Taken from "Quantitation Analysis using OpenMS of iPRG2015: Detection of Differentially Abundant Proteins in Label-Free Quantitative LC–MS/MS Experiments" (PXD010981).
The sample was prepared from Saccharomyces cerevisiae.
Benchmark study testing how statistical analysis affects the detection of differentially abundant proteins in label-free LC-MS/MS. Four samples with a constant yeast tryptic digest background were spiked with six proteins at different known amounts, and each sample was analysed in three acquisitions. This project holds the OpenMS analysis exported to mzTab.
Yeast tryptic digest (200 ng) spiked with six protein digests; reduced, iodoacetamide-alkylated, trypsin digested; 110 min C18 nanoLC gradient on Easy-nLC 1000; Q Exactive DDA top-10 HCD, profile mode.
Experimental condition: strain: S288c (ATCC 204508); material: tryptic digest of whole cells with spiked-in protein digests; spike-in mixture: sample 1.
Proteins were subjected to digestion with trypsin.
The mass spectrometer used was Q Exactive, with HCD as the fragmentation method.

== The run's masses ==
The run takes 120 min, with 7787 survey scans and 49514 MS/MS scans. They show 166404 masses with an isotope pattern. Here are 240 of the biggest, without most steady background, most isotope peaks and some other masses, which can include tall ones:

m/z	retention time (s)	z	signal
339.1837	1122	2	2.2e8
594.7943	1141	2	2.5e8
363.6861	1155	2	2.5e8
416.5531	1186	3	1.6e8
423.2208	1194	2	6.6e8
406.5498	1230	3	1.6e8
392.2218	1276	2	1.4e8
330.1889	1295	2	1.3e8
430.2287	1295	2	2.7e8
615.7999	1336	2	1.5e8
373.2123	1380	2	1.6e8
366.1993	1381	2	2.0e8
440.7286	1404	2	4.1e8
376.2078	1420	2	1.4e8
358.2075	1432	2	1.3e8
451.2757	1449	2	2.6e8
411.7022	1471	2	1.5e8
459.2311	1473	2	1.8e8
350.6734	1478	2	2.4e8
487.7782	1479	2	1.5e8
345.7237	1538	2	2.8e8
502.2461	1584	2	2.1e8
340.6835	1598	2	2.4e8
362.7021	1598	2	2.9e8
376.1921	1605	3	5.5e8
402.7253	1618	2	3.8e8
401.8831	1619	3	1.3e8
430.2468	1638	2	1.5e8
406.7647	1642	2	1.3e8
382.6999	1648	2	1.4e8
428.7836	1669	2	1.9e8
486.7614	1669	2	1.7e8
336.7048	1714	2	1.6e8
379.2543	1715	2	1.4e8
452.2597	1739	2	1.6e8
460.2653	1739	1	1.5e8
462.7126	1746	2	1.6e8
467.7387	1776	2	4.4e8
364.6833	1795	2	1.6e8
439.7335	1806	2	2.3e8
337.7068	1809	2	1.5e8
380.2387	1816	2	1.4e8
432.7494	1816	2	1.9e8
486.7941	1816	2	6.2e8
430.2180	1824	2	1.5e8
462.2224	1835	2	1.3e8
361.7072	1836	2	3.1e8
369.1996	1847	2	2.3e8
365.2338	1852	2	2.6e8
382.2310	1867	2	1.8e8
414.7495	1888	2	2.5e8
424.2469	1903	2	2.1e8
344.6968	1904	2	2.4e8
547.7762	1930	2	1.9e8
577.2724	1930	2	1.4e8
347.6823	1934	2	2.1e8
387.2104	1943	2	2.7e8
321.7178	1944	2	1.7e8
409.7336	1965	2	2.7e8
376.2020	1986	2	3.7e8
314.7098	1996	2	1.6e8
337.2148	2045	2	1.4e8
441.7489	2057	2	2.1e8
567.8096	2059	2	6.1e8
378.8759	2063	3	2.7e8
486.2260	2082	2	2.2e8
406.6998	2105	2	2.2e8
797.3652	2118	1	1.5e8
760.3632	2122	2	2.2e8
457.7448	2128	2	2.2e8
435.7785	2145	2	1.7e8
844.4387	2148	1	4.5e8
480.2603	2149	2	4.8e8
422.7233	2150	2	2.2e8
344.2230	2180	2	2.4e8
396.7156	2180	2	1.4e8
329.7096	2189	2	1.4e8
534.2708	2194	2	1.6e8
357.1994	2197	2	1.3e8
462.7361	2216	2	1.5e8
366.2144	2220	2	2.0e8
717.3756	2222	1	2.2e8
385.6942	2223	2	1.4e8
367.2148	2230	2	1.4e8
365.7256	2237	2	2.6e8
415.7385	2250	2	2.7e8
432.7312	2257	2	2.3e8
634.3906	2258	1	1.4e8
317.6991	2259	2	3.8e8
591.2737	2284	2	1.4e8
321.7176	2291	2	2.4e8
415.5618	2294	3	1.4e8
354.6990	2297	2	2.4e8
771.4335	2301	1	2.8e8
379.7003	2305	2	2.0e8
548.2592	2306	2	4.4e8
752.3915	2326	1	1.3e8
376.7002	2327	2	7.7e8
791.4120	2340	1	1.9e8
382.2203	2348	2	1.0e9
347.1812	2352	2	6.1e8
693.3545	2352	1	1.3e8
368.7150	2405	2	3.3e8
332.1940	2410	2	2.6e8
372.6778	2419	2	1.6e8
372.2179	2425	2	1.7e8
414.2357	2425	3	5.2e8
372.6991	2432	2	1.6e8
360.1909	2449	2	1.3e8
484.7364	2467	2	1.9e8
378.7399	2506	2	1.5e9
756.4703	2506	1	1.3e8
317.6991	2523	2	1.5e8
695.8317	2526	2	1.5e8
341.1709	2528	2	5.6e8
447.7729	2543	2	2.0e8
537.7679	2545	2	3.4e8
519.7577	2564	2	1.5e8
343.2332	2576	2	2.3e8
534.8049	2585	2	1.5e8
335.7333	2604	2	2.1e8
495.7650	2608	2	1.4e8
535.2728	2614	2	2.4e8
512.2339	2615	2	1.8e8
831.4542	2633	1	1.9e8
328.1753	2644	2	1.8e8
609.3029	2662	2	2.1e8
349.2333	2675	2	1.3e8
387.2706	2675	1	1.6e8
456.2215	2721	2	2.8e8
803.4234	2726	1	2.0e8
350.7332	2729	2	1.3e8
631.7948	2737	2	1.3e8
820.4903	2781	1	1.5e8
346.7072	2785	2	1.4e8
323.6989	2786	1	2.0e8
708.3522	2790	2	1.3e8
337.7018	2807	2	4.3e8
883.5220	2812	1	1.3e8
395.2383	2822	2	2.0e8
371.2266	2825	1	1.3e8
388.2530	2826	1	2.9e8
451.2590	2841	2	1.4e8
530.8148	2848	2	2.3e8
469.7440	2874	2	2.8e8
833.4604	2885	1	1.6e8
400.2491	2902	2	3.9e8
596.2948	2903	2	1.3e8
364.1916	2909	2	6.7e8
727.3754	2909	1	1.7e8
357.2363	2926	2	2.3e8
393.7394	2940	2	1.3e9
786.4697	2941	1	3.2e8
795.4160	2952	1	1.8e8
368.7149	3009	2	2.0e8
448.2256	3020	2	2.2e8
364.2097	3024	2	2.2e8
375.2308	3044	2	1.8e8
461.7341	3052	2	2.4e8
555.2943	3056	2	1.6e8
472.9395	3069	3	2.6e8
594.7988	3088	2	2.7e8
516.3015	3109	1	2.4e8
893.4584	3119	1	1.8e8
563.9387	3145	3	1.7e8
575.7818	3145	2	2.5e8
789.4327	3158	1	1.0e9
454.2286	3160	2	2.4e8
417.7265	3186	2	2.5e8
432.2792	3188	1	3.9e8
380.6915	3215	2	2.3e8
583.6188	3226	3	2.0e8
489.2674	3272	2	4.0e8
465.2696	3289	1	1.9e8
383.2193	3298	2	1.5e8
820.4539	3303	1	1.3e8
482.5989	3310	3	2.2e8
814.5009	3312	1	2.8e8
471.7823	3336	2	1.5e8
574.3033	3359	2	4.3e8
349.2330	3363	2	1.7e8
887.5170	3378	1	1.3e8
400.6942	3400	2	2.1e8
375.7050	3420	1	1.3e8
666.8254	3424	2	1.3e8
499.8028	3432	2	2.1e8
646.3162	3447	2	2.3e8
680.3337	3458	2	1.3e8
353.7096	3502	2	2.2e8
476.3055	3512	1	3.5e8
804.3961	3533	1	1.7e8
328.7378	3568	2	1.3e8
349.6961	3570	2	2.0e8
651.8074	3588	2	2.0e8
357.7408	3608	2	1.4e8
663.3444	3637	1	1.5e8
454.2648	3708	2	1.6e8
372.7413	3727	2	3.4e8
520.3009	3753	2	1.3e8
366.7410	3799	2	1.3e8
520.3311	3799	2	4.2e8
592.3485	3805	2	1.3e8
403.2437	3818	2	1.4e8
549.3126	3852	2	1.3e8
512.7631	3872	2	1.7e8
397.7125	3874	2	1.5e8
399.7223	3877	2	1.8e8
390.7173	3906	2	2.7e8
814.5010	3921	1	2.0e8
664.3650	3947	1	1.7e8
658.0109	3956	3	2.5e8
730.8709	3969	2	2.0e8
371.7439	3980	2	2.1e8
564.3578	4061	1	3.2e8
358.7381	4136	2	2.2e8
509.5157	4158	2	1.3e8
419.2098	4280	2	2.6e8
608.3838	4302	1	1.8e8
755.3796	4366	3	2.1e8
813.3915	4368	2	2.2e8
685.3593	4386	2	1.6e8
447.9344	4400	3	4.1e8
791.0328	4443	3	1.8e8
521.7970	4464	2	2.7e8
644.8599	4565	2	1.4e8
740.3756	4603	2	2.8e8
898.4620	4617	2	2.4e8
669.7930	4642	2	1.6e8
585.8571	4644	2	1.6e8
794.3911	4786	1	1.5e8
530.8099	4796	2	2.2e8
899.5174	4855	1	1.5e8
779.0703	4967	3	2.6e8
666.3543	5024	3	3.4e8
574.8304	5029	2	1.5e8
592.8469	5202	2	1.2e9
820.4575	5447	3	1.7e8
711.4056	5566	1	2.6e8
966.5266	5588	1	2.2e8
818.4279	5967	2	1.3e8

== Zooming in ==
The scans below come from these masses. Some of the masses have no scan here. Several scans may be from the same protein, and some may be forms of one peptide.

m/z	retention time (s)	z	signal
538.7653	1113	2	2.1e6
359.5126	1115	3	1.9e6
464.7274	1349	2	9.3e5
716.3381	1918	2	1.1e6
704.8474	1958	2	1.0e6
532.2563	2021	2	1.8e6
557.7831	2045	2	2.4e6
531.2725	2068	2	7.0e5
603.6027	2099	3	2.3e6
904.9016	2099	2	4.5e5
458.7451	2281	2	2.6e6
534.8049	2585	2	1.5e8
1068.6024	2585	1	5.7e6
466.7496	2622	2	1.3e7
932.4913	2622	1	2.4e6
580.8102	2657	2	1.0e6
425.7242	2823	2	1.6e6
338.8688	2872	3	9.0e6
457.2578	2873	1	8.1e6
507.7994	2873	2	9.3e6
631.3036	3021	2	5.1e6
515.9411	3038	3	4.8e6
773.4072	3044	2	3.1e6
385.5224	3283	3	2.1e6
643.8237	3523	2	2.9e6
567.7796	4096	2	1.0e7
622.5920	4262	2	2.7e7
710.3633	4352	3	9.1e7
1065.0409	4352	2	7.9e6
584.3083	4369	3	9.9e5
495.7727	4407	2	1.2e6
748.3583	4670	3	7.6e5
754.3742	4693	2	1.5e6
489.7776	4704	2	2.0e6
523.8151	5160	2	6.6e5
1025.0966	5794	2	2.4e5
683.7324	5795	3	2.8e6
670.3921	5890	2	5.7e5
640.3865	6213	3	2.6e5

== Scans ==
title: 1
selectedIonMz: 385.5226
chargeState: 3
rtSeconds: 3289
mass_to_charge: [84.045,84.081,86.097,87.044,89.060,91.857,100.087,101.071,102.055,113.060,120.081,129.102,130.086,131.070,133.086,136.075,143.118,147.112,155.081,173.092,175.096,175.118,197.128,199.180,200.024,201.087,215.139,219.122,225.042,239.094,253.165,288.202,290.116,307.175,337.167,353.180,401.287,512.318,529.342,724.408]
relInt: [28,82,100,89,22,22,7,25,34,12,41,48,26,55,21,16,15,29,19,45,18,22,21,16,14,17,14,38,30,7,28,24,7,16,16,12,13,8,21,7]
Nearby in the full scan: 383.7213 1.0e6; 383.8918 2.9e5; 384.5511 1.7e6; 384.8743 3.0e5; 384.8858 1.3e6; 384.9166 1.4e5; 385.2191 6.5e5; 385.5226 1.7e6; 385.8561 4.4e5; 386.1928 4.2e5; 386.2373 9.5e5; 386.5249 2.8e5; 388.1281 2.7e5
Top candidate: no reliable match

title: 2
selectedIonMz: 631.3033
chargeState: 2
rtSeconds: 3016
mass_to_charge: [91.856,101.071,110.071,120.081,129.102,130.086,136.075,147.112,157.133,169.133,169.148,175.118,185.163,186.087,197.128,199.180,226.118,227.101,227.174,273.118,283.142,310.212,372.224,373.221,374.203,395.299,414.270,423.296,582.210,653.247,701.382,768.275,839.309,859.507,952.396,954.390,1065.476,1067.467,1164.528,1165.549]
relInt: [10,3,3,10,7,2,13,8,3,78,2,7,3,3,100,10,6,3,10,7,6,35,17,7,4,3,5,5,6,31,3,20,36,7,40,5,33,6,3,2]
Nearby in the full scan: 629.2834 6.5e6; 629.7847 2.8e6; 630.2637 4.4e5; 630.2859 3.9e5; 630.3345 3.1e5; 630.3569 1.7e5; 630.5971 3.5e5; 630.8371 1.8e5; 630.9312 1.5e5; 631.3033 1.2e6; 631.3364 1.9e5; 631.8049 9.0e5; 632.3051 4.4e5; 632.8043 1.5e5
Top candidate: PVILADAC[Carbamidomethyl]C[Carbamidomethyl]SR 0.99
From: Pyruvate decarboxylase isozyme 1 (PDC1, P06169)
Fragment annotation: 175.12 -> y1 | 582.21 -> y4 | 653.25 -> y5 | 768.28 -> y6 | 839.31 -> y7 | 952.40 -> y8 | 1065.48 -> y9 | 197.13 -> b2 | 310.21 -> b3 | 423.30 -> b4 | 169.13 -> a2 | 395.30 -> a4 | 199.18 -> IL-CO internal | 227.17 -> IL internal

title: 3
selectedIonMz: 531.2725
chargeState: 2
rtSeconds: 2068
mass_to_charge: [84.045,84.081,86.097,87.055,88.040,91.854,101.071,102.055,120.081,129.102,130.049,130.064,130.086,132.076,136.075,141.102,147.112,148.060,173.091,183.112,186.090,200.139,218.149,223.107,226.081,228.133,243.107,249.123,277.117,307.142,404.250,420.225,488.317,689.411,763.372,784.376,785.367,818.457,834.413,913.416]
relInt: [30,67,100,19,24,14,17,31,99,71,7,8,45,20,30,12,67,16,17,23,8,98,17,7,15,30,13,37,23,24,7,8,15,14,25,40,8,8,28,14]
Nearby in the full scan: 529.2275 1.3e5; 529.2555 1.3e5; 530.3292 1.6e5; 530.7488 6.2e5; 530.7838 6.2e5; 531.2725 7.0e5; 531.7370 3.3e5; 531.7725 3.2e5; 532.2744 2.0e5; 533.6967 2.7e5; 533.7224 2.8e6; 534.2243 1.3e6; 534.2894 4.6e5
Top candidate: NLASQQLC[Carbamidomethyl]K 0.99
From: Calcium channel YVC1 (YVC1, Q12324)
Fragment annotation: 147.11 -> y1 | 307.14 -> y2 | 420.23 -> y3 | 763.37 -> y6 | 834.41 -> y7 | 228.13 -> b2 | 129.10 -> y1-H2O | 130.09 -> y1-NH3 | 87.06 -> a1 | 200.14 -> a2 | 84.05 -> Q-NH3 immonium | 84.08 -> K-NH3 immonium | 86.10 -> L/I immonium | 101.07 -> Q immonium

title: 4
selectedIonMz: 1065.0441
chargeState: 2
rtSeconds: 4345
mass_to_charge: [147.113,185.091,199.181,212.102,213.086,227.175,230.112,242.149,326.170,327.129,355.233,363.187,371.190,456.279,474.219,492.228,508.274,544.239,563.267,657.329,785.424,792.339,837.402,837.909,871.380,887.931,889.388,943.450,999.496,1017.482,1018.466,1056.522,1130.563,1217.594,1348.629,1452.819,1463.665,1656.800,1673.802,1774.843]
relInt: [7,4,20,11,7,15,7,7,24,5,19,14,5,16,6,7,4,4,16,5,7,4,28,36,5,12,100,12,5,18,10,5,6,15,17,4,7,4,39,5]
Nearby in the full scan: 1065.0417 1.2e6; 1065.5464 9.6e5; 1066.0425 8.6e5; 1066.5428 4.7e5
Top candidate: LLQTPIDMSLKPNDAESEK 0.99
From: Pyruvate decarboxylase isozyme 1 (PDC1, P06169)
Fragment annotation: 147.11 -> y1 | 363.19 -> y3 | 492.23 -> y4 | 563.27 -> y5 | 792.34 -> y7 | 889.39 -> y8 | 1017.48 -> y9 | 1130.56 -> y10 | 1217.59 -> y11 | 1348.63 -> y12 | 1463.67 -> y13 | 1673.80 -> y15 | 837.40 -> y15(2+) | 1774.84 -> y16 | 887.93 -> y16(2+) | 227.18 -> b2 | 355.23 -> b3 | 456.28 -> b4 | 474.22 -> y4-H2O | 871.38 -> y8-H2O | 943.45 -> y17-NH3(2+) | 999.50 -> y18-H2O(2+) | 199.18 -> a2 | 1056.52 -> p-NH3(2+) | 212.10 -> PN internal | 230.11 -> QT internal | 242.15 -> LQ internal | 326.17 -> PID internal | 327.13 -> PND internal | 544.24 -> PIDMS internal | 657.33 -> PIDMSL internal | 837.91 -> y15(2+) iso1

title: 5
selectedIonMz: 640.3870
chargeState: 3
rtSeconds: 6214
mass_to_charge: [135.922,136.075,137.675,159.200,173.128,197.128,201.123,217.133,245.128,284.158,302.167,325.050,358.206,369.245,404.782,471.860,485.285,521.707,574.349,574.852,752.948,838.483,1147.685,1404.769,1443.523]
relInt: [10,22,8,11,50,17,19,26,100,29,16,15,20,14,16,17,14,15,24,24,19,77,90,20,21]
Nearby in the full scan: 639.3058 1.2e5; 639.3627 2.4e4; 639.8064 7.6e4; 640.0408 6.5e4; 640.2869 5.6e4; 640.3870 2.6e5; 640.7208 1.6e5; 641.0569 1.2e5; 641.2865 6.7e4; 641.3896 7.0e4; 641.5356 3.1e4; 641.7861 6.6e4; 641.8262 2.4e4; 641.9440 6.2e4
Top candidate: SLTIPFLPVLPQKPGGVR 0.90
From: Succinate dehydrogenase [ubiquinone] cytochrome b small subunit, mitochondrial (SDH4, P37298)
Fragment annotation: 485.29 -> y5 | 838.48 -> y8 | 1147.69 -> y11 | 574.35 -> y11(2+) | 752.95 -> y14(2+) | 201.12 -> b2 | 302.17 -> b3 | 284.16 -> b3-H2O | 173.13 -> a2 | 197.13 -> PV internal | 217.13 -> PF-CO internal | 245.13 -> PF internal | 574.85 -> y11(2+) iso1

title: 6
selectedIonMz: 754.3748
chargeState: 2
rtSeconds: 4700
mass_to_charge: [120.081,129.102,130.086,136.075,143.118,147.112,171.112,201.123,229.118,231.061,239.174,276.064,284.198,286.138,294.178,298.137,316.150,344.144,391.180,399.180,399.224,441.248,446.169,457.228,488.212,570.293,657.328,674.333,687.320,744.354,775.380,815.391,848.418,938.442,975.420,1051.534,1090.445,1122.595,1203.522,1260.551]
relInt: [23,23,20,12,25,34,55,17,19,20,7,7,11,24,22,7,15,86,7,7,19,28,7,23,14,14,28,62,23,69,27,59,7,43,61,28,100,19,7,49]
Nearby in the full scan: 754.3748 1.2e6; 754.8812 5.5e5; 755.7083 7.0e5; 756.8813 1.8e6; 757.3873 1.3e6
Top candidate: DDLLLYTPSVDEK 0.99
From: Ribosomal RNA-processing protein 12 (RRP12, Q12754)
Fragment annotation: 147.11 -> y1 | 391.18 -> y3 | 674.33 -> y6 | 775.38 -> y7 | 938.44 -> y8 | 1051.53 -> y9 | 231.06 -> b2 | 344.14 -> b3 | 457.23 -> b4 | 129.10 -> y1-H2O | 130.09 -> y1-NH3 | 316.15 -> a3 | 286.14 -> TPS internal | 136.08 -> Y immonium

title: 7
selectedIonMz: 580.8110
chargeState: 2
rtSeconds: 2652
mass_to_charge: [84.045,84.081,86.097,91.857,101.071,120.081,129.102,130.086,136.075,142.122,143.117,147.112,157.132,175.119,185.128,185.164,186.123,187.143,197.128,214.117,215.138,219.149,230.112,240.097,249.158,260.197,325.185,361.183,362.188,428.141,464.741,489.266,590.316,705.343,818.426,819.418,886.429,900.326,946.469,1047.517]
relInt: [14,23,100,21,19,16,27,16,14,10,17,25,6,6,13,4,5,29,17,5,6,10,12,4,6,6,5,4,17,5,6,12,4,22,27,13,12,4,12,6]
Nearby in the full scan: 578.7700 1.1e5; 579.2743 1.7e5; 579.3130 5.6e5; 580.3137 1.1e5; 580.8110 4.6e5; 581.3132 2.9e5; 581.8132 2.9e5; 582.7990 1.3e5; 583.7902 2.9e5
Top candidate: ITQIDENSIK 0.99
From: Transcriptional regulatory protein RCO1 (RCO1, Q04779)
Fragment annotation: 147.11 -> y1 | 260.20 -> y2 | 590.32 -> y5 | 705.34 -> y6 | 818.43 -> y7 | 946.47 -> y8 | 1047.52 -> y9 | 215.14 -> b2 | 129.10 -> y1-H2O | 130.09 -> y1-NH3 | 464.74 -> y8-H2O(2+) | 197.13 -> b2-H2O | 325.19 -> b3-H2O | 187.14 -> a2 | 230.11 -> TQ internal | 84.05 -> E-H2O immonium | 84.08 -> K-NH3 immonium | 86.10 -> L/I immonium | 101.07 -> Q immonium

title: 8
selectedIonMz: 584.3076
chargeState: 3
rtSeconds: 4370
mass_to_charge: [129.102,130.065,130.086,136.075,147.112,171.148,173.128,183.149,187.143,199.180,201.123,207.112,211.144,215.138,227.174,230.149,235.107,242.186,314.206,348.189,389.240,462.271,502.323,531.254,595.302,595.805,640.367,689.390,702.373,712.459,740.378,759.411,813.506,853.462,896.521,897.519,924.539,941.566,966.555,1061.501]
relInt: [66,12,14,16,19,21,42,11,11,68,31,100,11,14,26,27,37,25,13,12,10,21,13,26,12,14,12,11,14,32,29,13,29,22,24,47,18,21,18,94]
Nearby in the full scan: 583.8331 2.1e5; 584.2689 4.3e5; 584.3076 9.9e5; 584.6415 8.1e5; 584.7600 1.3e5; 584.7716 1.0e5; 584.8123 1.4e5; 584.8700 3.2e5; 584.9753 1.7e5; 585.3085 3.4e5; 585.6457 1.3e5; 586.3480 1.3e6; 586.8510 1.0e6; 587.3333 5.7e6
Top candidate: SFLITKPC[Carbamidomethyl]DNLSSLR 0.90
From: Dolichyl-phosphate-mannose--protein mannosyltransferase 5 (PMT5, P52867)
Fragment annotation: 462.27 -> y4 | 689.39 -> y6 | 1061.50 -> y9 | 531.25 -> y9(2+) | 595.30 -> y10(2+) | 702.37 -> y12(2+) | 235.11 -> b2 | 348.19 -> b3 | 207.11 -> a2 | 595.81 -> y10(2+) iso1

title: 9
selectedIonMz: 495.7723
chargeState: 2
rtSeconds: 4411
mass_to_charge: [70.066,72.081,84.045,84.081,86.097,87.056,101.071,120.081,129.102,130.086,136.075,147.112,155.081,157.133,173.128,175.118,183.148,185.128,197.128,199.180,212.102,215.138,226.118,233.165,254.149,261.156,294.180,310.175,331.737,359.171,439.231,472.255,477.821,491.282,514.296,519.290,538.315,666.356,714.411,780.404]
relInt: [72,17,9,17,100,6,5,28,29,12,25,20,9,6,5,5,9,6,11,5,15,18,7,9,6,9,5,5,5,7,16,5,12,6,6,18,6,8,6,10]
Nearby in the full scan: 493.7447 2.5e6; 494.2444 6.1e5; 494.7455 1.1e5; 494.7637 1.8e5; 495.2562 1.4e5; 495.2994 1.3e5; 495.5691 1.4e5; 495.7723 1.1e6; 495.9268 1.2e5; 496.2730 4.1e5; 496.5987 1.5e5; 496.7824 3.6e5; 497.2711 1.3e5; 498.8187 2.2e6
Top candidate: LPNFPQFK 0.99
From: DNA polymerase alpha subunit B (POL12, P38121)
Fragment annotation: 147.11 -> y1 | 294.18 -> y2 | 519.29 -> y4 | 666.36 -> y5 | 780.40 -> y6 | 439.23 -> y7(2+) | 472.26 -> b4 | 129.10 -> y1-H2O | 130.09 -> y1-NH3 | 183.15 -> a2 | 212.10 -> PN internal | 226.12 -> PQ internal | 359.17 -> PNF internal | 70.07 -> P immonium | 84.05 -> Q-NH3 immonium | 84.08 -> K-NH3 immonium | 86.10 -> L/I immonium | 87.06 -> N immonium | 101.07 -> Q immonium | 120.08 -> F immonium

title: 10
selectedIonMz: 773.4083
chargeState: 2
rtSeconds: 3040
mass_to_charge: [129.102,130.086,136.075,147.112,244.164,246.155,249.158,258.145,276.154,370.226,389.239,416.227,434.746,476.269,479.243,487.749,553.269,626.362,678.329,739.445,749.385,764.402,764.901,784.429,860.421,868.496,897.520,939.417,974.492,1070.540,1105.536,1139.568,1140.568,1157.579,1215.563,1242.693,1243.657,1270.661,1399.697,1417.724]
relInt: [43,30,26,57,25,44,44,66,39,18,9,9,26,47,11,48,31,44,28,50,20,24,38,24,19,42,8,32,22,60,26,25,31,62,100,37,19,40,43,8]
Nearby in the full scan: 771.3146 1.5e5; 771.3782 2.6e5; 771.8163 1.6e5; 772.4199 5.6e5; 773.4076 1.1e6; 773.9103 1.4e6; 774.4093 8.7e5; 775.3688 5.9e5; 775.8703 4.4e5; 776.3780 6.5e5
Top candidate: RATSPLLESDSIEK 0.99
From: Proteasome subunit alpha type-5 (PUP2, P32379)
Fragment annotation: 147.11 -> y1 | 276.15 -> y2 | 389.24 -> y3 | 476.27 -> y4 | 678.33 -> y6 | 416.23 -> b4 | 626.36 -> b6 | 739.45 -> b7 | 370.23 -> b7(2+) | 868.50 -> b8 | 434.75 -> b8(2+) | 1070.54 -> b10 | 1157.58 -> b11 | 1270.66 -> b12 | 1399.70 -> b13 | 129.10 -> y1-H2O | 130.09 -> y1-NH3 | 258.15 -> y2-H2O | 1139.57 -> b11-H2O | 764.40 -> p-H2O(2+) | 764.90 -> p-NH3(2+) | 1140.57 -> b11-H2O iso1

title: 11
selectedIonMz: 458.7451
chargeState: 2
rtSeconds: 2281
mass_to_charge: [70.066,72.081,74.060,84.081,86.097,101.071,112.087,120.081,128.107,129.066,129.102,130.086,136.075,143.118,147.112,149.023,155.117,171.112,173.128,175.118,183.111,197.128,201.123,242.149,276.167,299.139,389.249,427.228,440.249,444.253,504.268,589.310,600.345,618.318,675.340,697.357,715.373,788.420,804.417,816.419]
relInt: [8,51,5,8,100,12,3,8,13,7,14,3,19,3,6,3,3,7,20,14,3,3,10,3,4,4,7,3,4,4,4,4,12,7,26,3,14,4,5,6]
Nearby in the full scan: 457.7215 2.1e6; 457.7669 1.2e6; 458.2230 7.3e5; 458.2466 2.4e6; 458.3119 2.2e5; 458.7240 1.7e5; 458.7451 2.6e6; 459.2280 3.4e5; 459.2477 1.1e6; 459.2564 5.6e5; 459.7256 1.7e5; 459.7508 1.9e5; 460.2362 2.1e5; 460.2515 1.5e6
Top candidate: GALGNDLTR 0.99
From: V-type proton ATPase subunit a, Golgi isoform (STV1, P37296)
Fragment annotation: 175.12 -> y1 | 276.17 -> y2 | 389.25 -> y3 | 618.32 -> y5 | 675.34 -> y6 | 788.42 -> y7 | 129.07 -> b2 | 242.15 -> b3 | 101.07 -> a2 | 143.12 -> LG-CO internal | 171.11 -> LG internal | 74.06 -> T immonium | 86.10 -> L/I immonium | 112.09 -> R-NH3 immonium

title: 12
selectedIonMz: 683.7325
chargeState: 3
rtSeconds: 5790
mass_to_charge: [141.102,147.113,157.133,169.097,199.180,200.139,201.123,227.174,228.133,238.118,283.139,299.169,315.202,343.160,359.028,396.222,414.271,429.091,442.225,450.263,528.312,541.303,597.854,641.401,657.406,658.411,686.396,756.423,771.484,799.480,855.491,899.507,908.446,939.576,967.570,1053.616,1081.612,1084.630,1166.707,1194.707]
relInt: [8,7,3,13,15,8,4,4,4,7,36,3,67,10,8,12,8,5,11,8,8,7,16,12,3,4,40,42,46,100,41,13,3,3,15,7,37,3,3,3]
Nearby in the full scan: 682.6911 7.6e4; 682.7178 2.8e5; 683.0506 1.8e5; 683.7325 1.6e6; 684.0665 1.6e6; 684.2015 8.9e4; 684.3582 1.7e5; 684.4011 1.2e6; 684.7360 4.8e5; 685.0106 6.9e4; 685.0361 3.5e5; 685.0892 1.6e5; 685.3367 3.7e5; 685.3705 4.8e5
Top candidate: RPVYLGLPANLVDLNVPAK 0.99
From: Pyruvate decarboxylase isozyme 1 (PDC1, P06169) (or a close relative)
Fragment annotation: 147.11 -> y1 | 315.20 -> y3 | 414.27 -> y4 | 528.31 -> y5 | 641.40 -> y6 | 756.42 -> y7 | 855.49 -> y8 | 686.40 -> b6 | 799.48 -> b7 | 967.57 -> b9 | 1081.61 -> b10 | 1194.71 -> b11 | 597.85 -> b11(2+) | 200.14 -> y2-H2O | 201.12 -> y2-NH3 | 771.48 -> a7 | 939.58 -> a9 | 1053.62 -> a10 | 1166.71 -> a11 | 141.10 -> PA-CO internal | 169.10 -> PA internal | 228.13 -> NL internal | 283.14 -> PAN internal | 299.17 -> ANL internal | 343.16 -> DLN internal | 396.22 -> LPAN internal | 442.23 -> NLVD internal

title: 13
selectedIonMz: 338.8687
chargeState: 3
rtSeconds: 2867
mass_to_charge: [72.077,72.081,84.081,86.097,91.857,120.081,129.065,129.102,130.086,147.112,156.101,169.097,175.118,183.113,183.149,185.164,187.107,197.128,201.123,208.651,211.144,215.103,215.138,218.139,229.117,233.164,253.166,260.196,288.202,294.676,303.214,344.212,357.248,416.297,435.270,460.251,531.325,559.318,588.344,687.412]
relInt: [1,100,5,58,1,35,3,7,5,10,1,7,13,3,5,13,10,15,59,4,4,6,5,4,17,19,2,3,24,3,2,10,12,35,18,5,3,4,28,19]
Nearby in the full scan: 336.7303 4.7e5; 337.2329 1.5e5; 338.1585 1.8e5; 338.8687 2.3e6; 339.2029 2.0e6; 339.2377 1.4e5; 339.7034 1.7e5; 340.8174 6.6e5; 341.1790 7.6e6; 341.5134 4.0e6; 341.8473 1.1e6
Top candidate: VDIVGDIRK 0.99
From: Deoxyhypusine synthase (DYS1, P38791)
Fragment annotation: 147.11 -> y1 | 303.21 -> y2 | 416.30 -> y3 | 208.65 -> y3(2+) | 531.33 -> y4 | 588.34 -> y5 | 294.68 -> y5(2+) | 687.41 -> y6 | 344.21 -> y6(2+) | 215.10 -> b2 | 129.10 -> y1-H2O | 130.09 -> y1-NH3 | 187.11 -> a2 | 201.12 -> DI-CO internal | 229.12 -> DI internal | 72.08 -> V immonium | 84.08 -> K-NH3 immonium | 86.10 -> L/I immonium

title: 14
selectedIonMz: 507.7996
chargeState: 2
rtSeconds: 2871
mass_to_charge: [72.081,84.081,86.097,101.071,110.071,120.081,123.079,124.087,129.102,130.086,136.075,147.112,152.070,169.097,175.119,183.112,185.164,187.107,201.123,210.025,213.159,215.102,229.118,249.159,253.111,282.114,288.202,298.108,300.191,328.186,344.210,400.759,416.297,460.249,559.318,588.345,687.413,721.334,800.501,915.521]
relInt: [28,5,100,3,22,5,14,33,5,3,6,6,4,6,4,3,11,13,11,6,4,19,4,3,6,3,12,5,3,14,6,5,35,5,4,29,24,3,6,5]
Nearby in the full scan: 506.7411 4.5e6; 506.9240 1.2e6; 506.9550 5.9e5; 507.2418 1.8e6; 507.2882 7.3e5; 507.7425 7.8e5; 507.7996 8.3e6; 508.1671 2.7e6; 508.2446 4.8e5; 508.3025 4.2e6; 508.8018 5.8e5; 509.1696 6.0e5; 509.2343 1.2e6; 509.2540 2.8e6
The same neutral mass as scan 13, in a different charge state and at about the same time. The peaks in common include scan 13's b2, y1, y3, y5, y6 and y6(2+).
Top candidate: VDIVGDIRK 0.99
From: Deoxyhypusine synthase (DYS1, P38791)
Fragment annotation: 147.11 -> y1 | 416.30 -> y3 | 588.35 -> y5 | 687.41 -> y6 | 344.21 -> y6(2+) | 800.50 -> y7 | 915.52 -> y8 | 215.10 -> b2 | 328.19 -> b3 | 129.10 -> y1-H2O | 130.09 -> y1-NH3 | 187.11 -> a2 | 300.19 -> a3 | 185.16 -> IV-CO internal | 201.12 -> DI-CO internal | 213.16 -> IV internal | 229.12 -> DI internal | 72.08 -> V immonium | 84.08 -> K-NH3 immonium | 86.10 -> L/I immonium

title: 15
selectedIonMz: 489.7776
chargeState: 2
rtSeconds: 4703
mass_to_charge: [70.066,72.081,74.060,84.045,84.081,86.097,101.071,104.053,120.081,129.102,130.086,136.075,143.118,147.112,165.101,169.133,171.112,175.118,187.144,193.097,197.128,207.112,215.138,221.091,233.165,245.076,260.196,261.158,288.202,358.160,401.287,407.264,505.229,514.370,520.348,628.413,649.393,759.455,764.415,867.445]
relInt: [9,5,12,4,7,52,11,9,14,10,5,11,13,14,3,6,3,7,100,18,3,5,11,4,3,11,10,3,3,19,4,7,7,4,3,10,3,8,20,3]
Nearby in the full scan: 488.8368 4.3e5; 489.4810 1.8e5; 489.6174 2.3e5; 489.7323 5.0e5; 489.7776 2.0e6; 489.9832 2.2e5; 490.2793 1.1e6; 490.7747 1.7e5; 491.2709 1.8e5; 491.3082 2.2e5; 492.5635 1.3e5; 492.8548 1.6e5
Top candidate: TLDELFLK 0.99
From: DNA polymerase alpha subunit B (POL12, P38121)
Fragment annotation: 147.11 -> y1 | 260.20 -> y2 | 407.26 -> y3 | 520.35 -> y4 | 649.39 -> y5 | 764.42 -> y6 | 215.14 -> b2 | 129.10 -> y1-H2O | 130.09 -> y1-NH3 | 197.13 -> b2-H2O | 74.06 -> a1 | 187.14 -> a2 | 233.17 -> LF-CO internal | 245.08 -> DE internal | 261.16 -> LF internal | 358.16 -> LDE internal | 505.23 -> DELF internal | 84.05 -> E-H2O immonium | 84.08 -> K-NH3 immonium | 86.10 -> L/I immonium | 120.08 -> F immonium

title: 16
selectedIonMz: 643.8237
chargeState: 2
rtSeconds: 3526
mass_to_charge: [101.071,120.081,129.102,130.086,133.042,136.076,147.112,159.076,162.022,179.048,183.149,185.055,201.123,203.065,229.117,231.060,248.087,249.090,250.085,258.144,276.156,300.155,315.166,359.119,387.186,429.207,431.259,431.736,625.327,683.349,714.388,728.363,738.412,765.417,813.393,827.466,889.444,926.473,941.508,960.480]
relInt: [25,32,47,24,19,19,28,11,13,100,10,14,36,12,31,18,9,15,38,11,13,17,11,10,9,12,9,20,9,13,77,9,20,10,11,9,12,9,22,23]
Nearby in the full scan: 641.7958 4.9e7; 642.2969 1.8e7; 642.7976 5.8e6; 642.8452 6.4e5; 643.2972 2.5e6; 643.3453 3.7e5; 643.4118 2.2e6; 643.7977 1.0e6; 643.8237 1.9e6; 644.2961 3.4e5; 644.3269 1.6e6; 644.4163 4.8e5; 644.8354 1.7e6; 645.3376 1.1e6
Top candidate: DAKNPVILADAC[Carbamidomethyl] 0.99
From: Pyruvate decarboxylase isozyme 1 (PDC1, P06169) (or a close relative)
Fragment annotation: 179.05 -> y1 | 250.09 -> y2 | 315.17 -> b3 | 429.21 -> b4 | 625.33 -> b6 | 738.41 -> b7 | 159.08 -> a2 | 300.16 -> LAD internal | 133.04 -> C(cam) immonium

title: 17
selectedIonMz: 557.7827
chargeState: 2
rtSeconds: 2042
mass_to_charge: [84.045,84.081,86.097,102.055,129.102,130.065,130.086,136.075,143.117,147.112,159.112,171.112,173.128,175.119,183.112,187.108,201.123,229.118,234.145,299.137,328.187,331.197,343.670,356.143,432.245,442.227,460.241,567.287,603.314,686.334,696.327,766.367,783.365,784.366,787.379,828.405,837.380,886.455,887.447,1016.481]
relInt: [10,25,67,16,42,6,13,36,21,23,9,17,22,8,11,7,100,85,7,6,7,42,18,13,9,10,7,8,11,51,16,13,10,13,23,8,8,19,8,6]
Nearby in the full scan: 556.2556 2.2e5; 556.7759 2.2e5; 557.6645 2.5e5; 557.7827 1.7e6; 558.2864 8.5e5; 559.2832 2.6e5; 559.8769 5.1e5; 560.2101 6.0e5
Top candidate: VEVTPEEPSK 0.99
From: Conserved oligomeric Golgi complex subunit 8 (COG8, Q04632)
Fragment annotation: 147.11 -> y1 | 234.15 -> y2 | 331.20 -> y3 | 460.24 -> y4 | 686.33 -> y6 | 343.67 -> y6(2+) | 787.38 -> y7 | 886.46 -> y8 | 229.12 -> b2 | 328.19 -> b3 | 784.37 -> b7 | 129.10 -> y1-H2O | 130.09 -> y1-NH3 | 442.23 -> y4-H2O | 766.37 -> b7-H2O | 201.12 -> a2 | 356.14 -> PEE internal | 84.05 -> E-H2O immonium | 84.08 -> K-NH3 immonium | 102.06 -> E immonium

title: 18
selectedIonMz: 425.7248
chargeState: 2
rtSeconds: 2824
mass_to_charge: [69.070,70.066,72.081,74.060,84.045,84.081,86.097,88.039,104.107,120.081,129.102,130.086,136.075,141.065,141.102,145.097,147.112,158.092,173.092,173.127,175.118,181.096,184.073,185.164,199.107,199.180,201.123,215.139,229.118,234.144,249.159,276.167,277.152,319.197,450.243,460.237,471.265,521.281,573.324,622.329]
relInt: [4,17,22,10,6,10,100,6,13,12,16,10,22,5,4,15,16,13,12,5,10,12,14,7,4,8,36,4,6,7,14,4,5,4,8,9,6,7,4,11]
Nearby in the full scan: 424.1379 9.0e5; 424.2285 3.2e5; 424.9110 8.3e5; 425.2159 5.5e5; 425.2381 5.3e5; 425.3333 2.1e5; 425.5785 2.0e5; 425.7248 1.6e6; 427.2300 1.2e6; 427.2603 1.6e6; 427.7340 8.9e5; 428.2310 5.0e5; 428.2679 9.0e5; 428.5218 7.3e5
Top candidate: DLTAFQR 0.95
From: V-type proton ATPase subunit a, Golgi isoform (STV1, P37296)
Fragment annotation: 175.12 -> y1 | 450.24 -> y3 | 521.28 -> y4 | 622.33 -> y5 | 229.12 -> b2 | 158.09 -> y1-NH3 | 88.04 -> a1 | 201.12 -> a2 | 145.10 -> TA-CO internal | 173.09 -> TA internal | 215.14 -> LT internal | 74.06 -> T immonium | 84.05 -> Q-NH3 immonium | 86.10 -> L/I immonium | 120.08 -> F immonium

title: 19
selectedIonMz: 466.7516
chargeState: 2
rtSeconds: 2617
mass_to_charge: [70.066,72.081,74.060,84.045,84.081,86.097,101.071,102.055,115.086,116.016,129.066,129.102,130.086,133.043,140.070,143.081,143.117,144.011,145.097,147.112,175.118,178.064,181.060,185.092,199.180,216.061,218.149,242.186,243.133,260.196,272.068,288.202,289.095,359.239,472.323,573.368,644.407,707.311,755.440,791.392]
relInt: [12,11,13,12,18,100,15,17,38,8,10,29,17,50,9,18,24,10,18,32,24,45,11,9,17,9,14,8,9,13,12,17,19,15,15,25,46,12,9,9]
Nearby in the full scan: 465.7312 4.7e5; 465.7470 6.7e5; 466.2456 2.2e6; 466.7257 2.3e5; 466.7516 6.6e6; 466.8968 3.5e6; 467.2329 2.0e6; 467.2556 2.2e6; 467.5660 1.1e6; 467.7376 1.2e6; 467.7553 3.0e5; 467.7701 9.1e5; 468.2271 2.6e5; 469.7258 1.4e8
Top candidate: C[Carbamidomethyl]QATLALR 0.99
From: Vacuolar protein 8 (VAC8, P39968)
Fragment annotation: 175.12 -> y1 | 288.20 -> y2 | 359.24 -> y3 | 472.32 -> y4 | 573.37 -> y5 | 644.41 -> y6 | 289.10 -> b2 | 755.44 -> y7-NH3 | 272.07 -> b2-NH3 | 133.04 -> a1 | 74.06 -> T immonium | 84.05 -> Q-NH3 immonium | 86.10 -> L/I immonium | 101.07 -> Q immonium

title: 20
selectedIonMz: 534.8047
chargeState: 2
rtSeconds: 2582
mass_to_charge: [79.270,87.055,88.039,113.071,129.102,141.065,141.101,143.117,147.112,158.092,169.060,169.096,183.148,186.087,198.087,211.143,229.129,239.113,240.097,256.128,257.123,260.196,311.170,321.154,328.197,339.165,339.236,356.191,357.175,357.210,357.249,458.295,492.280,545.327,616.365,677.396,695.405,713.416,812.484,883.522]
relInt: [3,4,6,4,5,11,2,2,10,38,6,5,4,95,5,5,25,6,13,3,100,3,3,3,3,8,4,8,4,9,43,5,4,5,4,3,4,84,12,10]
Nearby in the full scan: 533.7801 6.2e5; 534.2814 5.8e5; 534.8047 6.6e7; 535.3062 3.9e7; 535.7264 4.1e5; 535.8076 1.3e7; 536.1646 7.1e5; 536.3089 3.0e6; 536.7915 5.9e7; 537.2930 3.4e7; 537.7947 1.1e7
Top candidate: NAAVPASTPLK 0.99
From: Pyruvate decarboxylase isozyme 1 (PDC1, P06169)
Fragment annotation: 147.11 -> y1 | 260.20 -> y2 | 357.25 -> y3 | 458.30 -> y4 | 545.33 -> y5 | 616.37 -> y6 | 713.42 -> y7 | 357.21 -> y7(2+) | 812.48 -> y8 | 883.52 -> y9 | 186.09 -> b2 | 257.12 -> b3 | 356.19 -> b4 | 129.10 -> y1-H2O | 339.24 -> y3-H2O | 695.41 -> y7-H2O | 169.06 -> b2-NH3 | 239.11 -> b3-H2O | 240.10 -> b3-NH3 | 339.17 -> b4-NH3 | 87.06 -> a1 | 158.09 -> a2 | 229.13 -> a3 | 328.20 -> a4 | 141.10 -> PA-CO internal | 169.10 -> PA internal | 183.15 -> PL-CO internal | 211.14 -> PL internal | 256.13 -> PAS internal | 357.18 -> PAST internal

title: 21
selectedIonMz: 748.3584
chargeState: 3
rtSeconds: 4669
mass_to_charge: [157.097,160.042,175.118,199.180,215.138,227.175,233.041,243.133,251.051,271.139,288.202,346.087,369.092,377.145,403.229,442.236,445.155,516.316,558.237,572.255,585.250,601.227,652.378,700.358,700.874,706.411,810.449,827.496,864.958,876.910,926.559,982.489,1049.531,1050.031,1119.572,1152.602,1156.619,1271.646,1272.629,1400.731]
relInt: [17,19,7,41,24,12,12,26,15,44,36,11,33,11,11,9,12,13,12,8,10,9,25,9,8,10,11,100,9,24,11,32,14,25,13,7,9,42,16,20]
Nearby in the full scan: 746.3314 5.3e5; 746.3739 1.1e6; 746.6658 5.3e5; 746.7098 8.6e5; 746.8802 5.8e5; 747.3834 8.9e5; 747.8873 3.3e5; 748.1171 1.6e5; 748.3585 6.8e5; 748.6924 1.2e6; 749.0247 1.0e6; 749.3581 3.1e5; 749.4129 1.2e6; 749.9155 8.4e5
Top candidate: LEFTPGMAEDAVGDSAPLSHAK 0.90
From: DNA polymerase alpha subunit B (POL12, P38121)
Fragment annotation: 442.24 -> y4 | 652.38 -> y6 | 810.45 -> y8 | 982.49 -> y10 | 1152.60 -> y12 | 876.91 -> y18(2+) | 243.13 -> b2 | 215.14 -> a2 | 601.23 -> PGMAED internal

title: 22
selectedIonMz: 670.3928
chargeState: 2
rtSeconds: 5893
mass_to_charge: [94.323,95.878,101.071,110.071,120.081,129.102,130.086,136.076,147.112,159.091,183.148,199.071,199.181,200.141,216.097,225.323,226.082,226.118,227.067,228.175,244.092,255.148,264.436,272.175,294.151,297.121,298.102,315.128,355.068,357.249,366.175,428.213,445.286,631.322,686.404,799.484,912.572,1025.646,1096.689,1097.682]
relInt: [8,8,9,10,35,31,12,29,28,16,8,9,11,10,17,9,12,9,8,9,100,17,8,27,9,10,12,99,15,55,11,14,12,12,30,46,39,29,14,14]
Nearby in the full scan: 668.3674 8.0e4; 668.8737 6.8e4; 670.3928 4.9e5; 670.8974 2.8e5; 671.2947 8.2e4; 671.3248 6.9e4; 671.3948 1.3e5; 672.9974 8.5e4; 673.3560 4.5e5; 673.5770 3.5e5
Top candidate: NEALLIELSPLK 0.99
From: Serine/threonine-protein kinase AKL1 (AKL1, P38080)
Fragment annotation: 147.11 -> y1 | 357.25 -> y3 | 686.40 -> y6 | 799.48 -> y7 | 912.57 -> y8 | 1025.65 -> y9 | 1096.69 -> y10 | 244.09 -> b2 | 315.13 -> b3 | 428.21 -> b4 | 129.10 -> y1-H2O | 130.09 -> y1-NH3 | 226.08 -> b2-H2O | 227.07 -> b2-NH3 | 297.12 -> b3-H2O | 298.10 -> b3-NH3 | 216.10 -> a2 | 1097.68 -> y10 iso1

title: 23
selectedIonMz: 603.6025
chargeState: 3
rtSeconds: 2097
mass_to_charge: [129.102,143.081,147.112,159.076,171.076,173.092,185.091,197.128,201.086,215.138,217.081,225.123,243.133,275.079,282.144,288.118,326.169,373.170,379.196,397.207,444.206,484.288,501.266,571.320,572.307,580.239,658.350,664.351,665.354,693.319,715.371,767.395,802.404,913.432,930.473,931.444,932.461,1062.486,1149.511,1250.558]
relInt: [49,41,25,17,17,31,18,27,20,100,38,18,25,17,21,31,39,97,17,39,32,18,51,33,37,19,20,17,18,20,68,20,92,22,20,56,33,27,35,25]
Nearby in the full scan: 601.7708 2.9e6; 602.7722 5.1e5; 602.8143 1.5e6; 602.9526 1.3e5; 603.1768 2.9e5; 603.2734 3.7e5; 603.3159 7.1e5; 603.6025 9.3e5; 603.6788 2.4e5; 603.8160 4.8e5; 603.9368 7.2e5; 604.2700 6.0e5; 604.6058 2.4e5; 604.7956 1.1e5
Top candidate: AATDAETSMESGSSSHLK 0.99
From: Divalent cation/proton antiporter GDT1 (GDT1, P38301)
Fragment annotation: 147.11 -> y1 | 484.29 -> y4 | 571.32 -> y5 | 658.35 -> y6 | 715.37 -> y7 | 802.40 -> y8 | 931.44 -> y9 | 1062.49 -> y10 | 1149.51 -> y11 | 1250.56 -> y12 | 143.08 -> b2 | 129.10 -> y1-H2O | 913.43 -> y9-H2O | 288.12 -> ATD internal

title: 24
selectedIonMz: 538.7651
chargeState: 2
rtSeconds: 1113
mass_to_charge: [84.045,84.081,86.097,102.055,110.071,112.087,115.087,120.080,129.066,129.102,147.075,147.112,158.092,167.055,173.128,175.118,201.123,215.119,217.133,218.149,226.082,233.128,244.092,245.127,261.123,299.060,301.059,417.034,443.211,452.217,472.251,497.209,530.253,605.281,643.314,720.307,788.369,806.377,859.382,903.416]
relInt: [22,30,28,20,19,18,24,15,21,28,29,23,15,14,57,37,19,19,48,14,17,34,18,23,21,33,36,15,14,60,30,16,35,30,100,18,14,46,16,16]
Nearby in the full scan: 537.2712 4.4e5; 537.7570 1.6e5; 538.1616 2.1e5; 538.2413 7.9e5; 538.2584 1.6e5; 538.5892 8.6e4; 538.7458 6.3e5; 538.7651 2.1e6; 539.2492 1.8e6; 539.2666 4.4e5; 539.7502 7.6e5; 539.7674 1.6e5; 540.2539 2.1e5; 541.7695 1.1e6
Top candidate: SLRDQGMNR 0.99
From: Deoxyhypusine synthase (DYS1, P38791)
Fragment annotation: 175.12 -> y1 | 605.28 -> y5 | 720.31 -> y6 | 201.12 -> b2 | 472.25 -> b4 | 788.37 -> b7 | 158.09 -> y1-NH3 | 859.38 -> y7-NH3 | 173.13 -> a2 | 530.25 -> p-NH3(2+) | 84.05 -> Q-NH3 immonium | 86.10 -> L/I immonium | 112.09 -> R-NH3 immonium

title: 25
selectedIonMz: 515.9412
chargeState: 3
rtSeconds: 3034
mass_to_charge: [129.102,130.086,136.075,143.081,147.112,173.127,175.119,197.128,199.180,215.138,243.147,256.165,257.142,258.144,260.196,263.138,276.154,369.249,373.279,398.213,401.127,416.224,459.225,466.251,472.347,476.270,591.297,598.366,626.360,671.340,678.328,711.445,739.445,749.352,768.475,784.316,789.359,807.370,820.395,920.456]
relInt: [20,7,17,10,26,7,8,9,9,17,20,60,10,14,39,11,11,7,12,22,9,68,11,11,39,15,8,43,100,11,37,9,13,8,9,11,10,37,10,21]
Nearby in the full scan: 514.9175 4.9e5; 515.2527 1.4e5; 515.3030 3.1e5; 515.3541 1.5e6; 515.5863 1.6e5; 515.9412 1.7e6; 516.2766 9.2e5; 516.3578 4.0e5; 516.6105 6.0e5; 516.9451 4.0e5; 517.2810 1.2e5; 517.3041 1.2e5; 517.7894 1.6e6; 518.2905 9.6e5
Same neutral mass as scan 10, in a different charge state and at about the same time. The peaks in common include scan 10's b4, b6, b7, y1, y2, y4 and y6.
Top candidate: RATSPLLESDSIEK 0.99
From: Proteasome subunit alpha type-5 (PUP2, P32379)
Fragment annotation: 147.11 -> y1 | 276.15 -> y2 | 476.27 -> y4 | 591.30 -> y5 | 678.33 -> y6 | 807.37 -> y7 | 920.46 -> y8 | 416.22 -> b4 | 257.14 -> b5(2+) | 626.36 -> b6 | 739.45 -> b7 | 129.10 -> y1-H2O | 130.09 -> y1-NH3 | 258.14 -> y2-H2O | 789.36 -> y7-H2O | 398.21 -> b4-H2O | 598.37 -> a6 | 711.45 -> a7

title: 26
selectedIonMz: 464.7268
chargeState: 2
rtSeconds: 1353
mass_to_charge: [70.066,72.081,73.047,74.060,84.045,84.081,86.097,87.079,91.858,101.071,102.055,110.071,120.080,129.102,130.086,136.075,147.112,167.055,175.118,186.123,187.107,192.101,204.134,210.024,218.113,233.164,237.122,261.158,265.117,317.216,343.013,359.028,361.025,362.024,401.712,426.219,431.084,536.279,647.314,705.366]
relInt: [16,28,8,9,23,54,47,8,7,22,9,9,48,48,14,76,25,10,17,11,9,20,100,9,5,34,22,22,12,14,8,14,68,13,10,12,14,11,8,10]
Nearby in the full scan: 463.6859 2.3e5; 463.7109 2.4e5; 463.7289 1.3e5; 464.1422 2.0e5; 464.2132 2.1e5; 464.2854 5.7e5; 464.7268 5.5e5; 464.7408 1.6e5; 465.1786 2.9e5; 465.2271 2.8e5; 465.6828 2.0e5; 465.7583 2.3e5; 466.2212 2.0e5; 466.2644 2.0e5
Top candidate: YTQFQNK 0.98
From: Serine/threonine-protein kinase AKL1 (AKL1, P38080)
Fragment annotation: 147.11 -> y1 | 261.16 -> y2 | 536.28 -> y4 | 265.12 -> b2 | 129.10 -> y1-H2O | 130.09 -> y1-NH3 | 647.31 -> y5-NH3 | 237.12 -> a2 | 74.06 -> T immonium | 84.05 -> Q-NH3 immonium | 84.08 -> K-NH3 immonium | 101.07 -> Q immonium | 120.08 -> F immonium | 136.08 -> Y immonium

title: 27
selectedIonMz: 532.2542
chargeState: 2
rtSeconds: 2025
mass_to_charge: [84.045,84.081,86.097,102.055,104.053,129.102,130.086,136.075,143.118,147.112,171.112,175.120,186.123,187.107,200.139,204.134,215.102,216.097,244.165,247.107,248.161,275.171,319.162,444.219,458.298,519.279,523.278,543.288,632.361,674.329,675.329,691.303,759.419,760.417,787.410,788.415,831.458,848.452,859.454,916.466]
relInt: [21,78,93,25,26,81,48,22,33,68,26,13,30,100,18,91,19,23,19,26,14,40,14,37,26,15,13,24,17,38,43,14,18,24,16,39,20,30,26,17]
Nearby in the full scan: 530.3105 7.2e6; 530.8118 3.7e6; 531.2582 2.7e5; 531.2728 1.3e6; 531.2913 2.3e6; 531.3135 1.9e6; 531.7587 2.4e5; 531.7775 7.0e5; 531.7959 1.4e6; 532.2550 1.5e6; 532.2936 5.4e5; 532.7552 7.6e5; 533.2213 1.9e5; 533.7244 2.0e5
Top candidate: VATTGEWD[Carbamidomethyl]K 0.70; anything else 0.30
From: Pyruvate decarboxylase isozyme 1 (PDC1, P06169), if the peptide is right
Fragment annotation: 147.11 -> y1 | 319.16 -> y2 | 691.30 -> y5 | 171.11 -> b2 | 129.10 -> y1-H2O | 130.09 -> y1-NH3 | 143.12 -> a2 | 244.17 -> a3 | 84.05 -> E-H2O immonium | 84.08 -> K-NH3 immonium | 102.06 -> E immonium

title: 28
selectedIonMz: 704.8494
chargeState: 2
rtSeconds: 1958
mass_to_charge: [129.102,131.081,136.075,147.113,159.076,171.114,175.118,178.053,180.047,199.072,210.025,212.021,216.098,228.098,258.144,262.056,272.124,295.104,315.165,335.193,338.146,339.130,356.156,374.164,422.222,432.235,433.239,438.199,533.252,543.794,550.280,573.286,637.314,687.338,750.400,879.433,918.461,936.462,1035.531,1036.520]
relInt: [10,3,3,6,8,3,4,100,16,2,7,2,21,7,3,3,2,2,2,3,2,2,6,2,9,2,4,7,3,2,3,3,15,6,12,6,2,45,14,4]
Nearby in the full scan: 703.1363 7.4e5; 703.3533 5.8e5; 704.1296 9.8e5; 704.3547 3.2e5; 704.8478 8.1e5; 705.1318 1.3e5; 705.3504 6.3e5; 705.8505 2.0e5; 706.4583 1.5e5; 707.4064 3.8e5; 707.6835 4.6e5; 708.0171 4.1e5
Top candidate: GTSQVGELSQSSTK 0.99
From: Fructose-2,6-bisphosphatase (FBP26, P32604)
Fragment annotation: 147.11 -> y1 | 335.19 -> y3 | 422.22 -> y4 | 550.28 -> y5 | 637.31 -> y6 | 750.40 -> y7 | 879.43 -> y8 | 936.46 -> y9 | 1035.53 -> y10 | 159.08 -> b2 | 374.16 -> b4 | 129.10 -> y1-H2O | 533.25 -> y5-NH3 | 918.46 -> y9-H2O | 573.29 -> y11-H2O(2+) | 228.10 -> b3-H2O | 356.16 -> b4-H2O | 131.08 -> a2 | 216.10 -> SQ internal | 315.17 -> SQV internal

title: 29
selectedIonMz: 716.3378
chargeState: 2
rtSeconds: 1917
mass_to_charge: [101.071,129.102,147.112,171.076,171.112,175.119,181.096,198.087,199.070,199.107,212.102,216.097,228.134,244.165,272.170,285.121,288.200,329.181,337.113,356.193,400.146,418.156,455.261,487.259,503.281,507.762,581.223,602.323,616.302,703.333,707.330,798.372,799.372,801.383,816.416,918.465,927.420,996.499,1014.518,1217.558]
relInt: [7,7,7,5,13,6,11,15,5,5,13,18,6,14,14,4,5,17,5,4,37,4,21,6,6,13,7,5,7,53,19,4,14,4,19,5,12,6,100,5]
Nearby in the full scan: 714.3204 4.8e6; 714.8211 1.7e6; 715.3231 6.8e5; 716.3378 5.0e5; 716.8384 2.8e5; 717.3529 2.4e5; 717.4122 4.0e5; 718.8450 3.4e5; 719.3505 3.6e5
Top candidate: QSSDPTISEQSPR 0.99
From: Serine/threonine-protein kinase AKL1 (AKL1, P38080)
Fragment annotation: 175.12 -> y1 | 272.17 -> y2 | 487.26 -> y4 | 616.30 -> y5 | 703.33 -> y6 | 816.42 -> y7 | 1014.52 -> y9 | 507.76 -> y9(2+) | 216.10 -> b2 | 418.16 -> b4 | 996.50 -> y9-H2O | 198.09 -> b2-H2O | 199.07 -> b2-NH3 | 285.12 -> b3-H2O | 400.15 -> b4-H2O | 101.07 -> a1 | 707.33 -> p-H2O(2+) | 171.11 -> PT-CO internal | 181.10 -> PT-H2O internal | 199.11 -> PT internal

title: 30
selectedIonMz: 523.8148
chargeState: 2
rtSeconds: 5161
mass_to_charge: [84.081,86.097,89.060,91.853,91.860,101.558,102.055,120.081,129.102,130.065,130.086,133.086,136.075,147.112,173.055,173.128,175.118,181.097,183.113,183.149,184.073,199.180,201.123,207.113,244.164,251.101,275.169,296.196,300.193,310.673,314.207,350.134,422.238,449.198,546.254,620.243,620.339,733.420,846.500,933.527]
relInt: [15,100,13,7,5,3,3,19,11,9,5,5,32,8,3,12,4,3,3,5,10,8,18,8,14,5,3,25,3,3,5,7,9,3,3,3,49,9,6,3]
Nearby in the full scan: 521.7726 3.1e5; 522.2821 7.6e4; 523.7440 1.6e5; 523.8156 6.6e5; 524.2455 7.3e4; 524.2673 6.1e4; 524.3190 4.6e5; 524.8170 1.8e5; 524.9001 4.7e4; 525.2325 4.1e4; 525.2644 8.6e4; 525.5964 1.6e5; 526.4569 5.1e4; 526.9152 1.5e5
Top candidate: LSLLPTFGAK 0.99
From: Pyruvate decarboxylase isozyme 1 (PDC1, P06169)
Fragment annotation: 147.11 -> y1 | 275.17 -> y3 | 422.24 -> y4 | 620.34 -> y6 | 310.67 -> y6(2+) | 733.42 -> y7 | 846.50 -> y8 | 933.53 -> y9 | 201.12 -> b2 | 314.21 -> b3 | 129.10 -> y1-H2O | 130.09 -> y1-NH3 | 183.11 -> b2-H2O | 296.20 -> b3-H2O | 173.13 -> a2 | 84.08 -> K-NH3 immonium | 86.10 -> L/I immonium | 120.08 -> F immonium

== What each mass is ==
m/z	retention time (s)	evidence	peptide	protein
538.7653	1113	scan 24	SLRDQGMNR	DYS1
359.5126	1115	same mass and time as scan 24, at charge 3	SLRDQGMNR	DYS1
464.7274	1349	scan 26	YTQFQNK	AKL1
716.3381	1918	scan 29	QSSDPTISEQSPR	AKL1
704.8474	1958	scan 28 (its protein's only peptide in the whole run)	GTSQVGELSQSSTK	FBP26 (rests on one peptide)
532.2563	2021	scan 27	VATTGEWD[Carbamidomethyl]K (uncertain)	PDC1, if the peptide is right
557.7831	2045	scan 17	VEVTPEEPSK	COG8
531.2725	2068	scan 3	NLASQQLC[Carbamidomethyl]K	YVC1
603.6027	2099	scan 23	AATDAETSMESGSSSHLK	GDT1
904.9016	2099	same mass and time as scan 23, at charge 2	AATDAETSMESGSSSHLK	GDT1
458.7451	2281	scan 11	GALGNDLTR	STV1
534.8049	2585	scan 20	NAAVPASTPLK	PDC1
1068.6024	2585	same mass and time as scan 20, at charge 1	NAAVPASTPLK	PDC1
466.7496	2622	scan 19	C[Carbamidomethyl]QATLALR	VAC8
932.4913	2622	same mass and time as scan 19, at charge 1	C[Carbamidomethyl]QATLALR	VAC8
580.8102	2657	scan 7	ITQIDENSIK	RCO1
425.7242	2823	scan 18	DLTAFQR	STV1
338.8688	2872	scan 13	VDIVGDIRK	DYS1
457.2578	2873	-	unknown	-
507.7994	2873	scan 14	VDIVGDIRK	DYS1
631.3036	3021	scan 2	PVILADAC[Carbamidomethyl]C[Carbamidomethyl]SR	PDC1
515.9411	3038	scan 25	RATSPLLESDSIEK	PUP2
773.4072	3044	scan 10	RATSPLLESDSIEK	PUP2
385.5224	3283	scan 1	unknown	-
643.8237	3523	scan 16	DAKNPVILADAC[Carbamidomethyl]	PDC1 (or a close relative)
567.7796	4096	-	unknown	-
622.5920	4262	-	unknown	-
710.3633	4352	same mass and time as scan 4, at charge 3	LLQTPIDMSLKPNDAESEK	PDC1
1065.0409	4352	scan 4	LLQTPIDMSLKPNDAESEK	PDC1
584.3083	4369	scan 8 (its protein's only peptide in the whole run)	SFLITKPC[Carbamidomethyl]DNLSSLR	PMT5 (rests on one peptide)
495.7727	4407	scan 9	LPNFPQFK	POL12
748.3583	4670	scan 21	LEFTPGMAEDAVGDSAPLSHAK	POL12
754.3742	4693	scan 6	DDLLLYTPSVDEK	RRP12
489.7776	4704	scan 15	TLDELFLK	POL12
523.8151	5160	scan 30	LSLLPTFGAK	PDC1
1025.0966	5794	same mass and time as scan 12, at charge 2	RPVYLGLPANLVDLNVPAK	PDC1 (or a close relative)
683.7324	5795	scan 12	RPVYLGLPANLVDLNVPAK	PDC1 (or a close relative)
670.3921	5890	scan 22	NEALLIELSPLK	AKL1
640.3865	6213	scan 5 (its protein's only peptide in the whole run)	SLTIPFLPVLPQKPGGVR	SDH4 (rests on one peptide)

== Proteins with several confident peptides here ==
- Scans 2, 4, 12, 16, 20 and 30: 6 peptides of Pyruvate decarboxylase isozyme 1 (PDC1, P06169). These scans cover residues 161-198, 210-224, 356-366 and 496-505 of its 563 residues. 2 of the peptides could also come from a close relative. Scan 27 may belong here too.
- Scans 9, 15 and 21: 3 peptides of DNA polymerase alpha subunit B (POL12, P38121). These scans cover residues 150-171, 448-455 and 460-467 of its 705 residues.
- Scans 11 and 18: 2 peptides of V-type proton ATPase subunit a, Golgi isoform (STV1, P37296). These scans cover residues 46-52 and 212-220 of its 890 residues.
- Scans 13, 14 and 24: 2 peptides of Deoxyhypusine synthase (DYS1, P38791). These scans cover residues 160-168 and 278-286 of its 387 residues.
- Scans 22, 26 and 29: 3 peptides of Serine/threonine-protein kinase AKL1 (AKL1, P38080). These scans cover residues 341-347, 494-506 and 793-804 of its 1108 residues.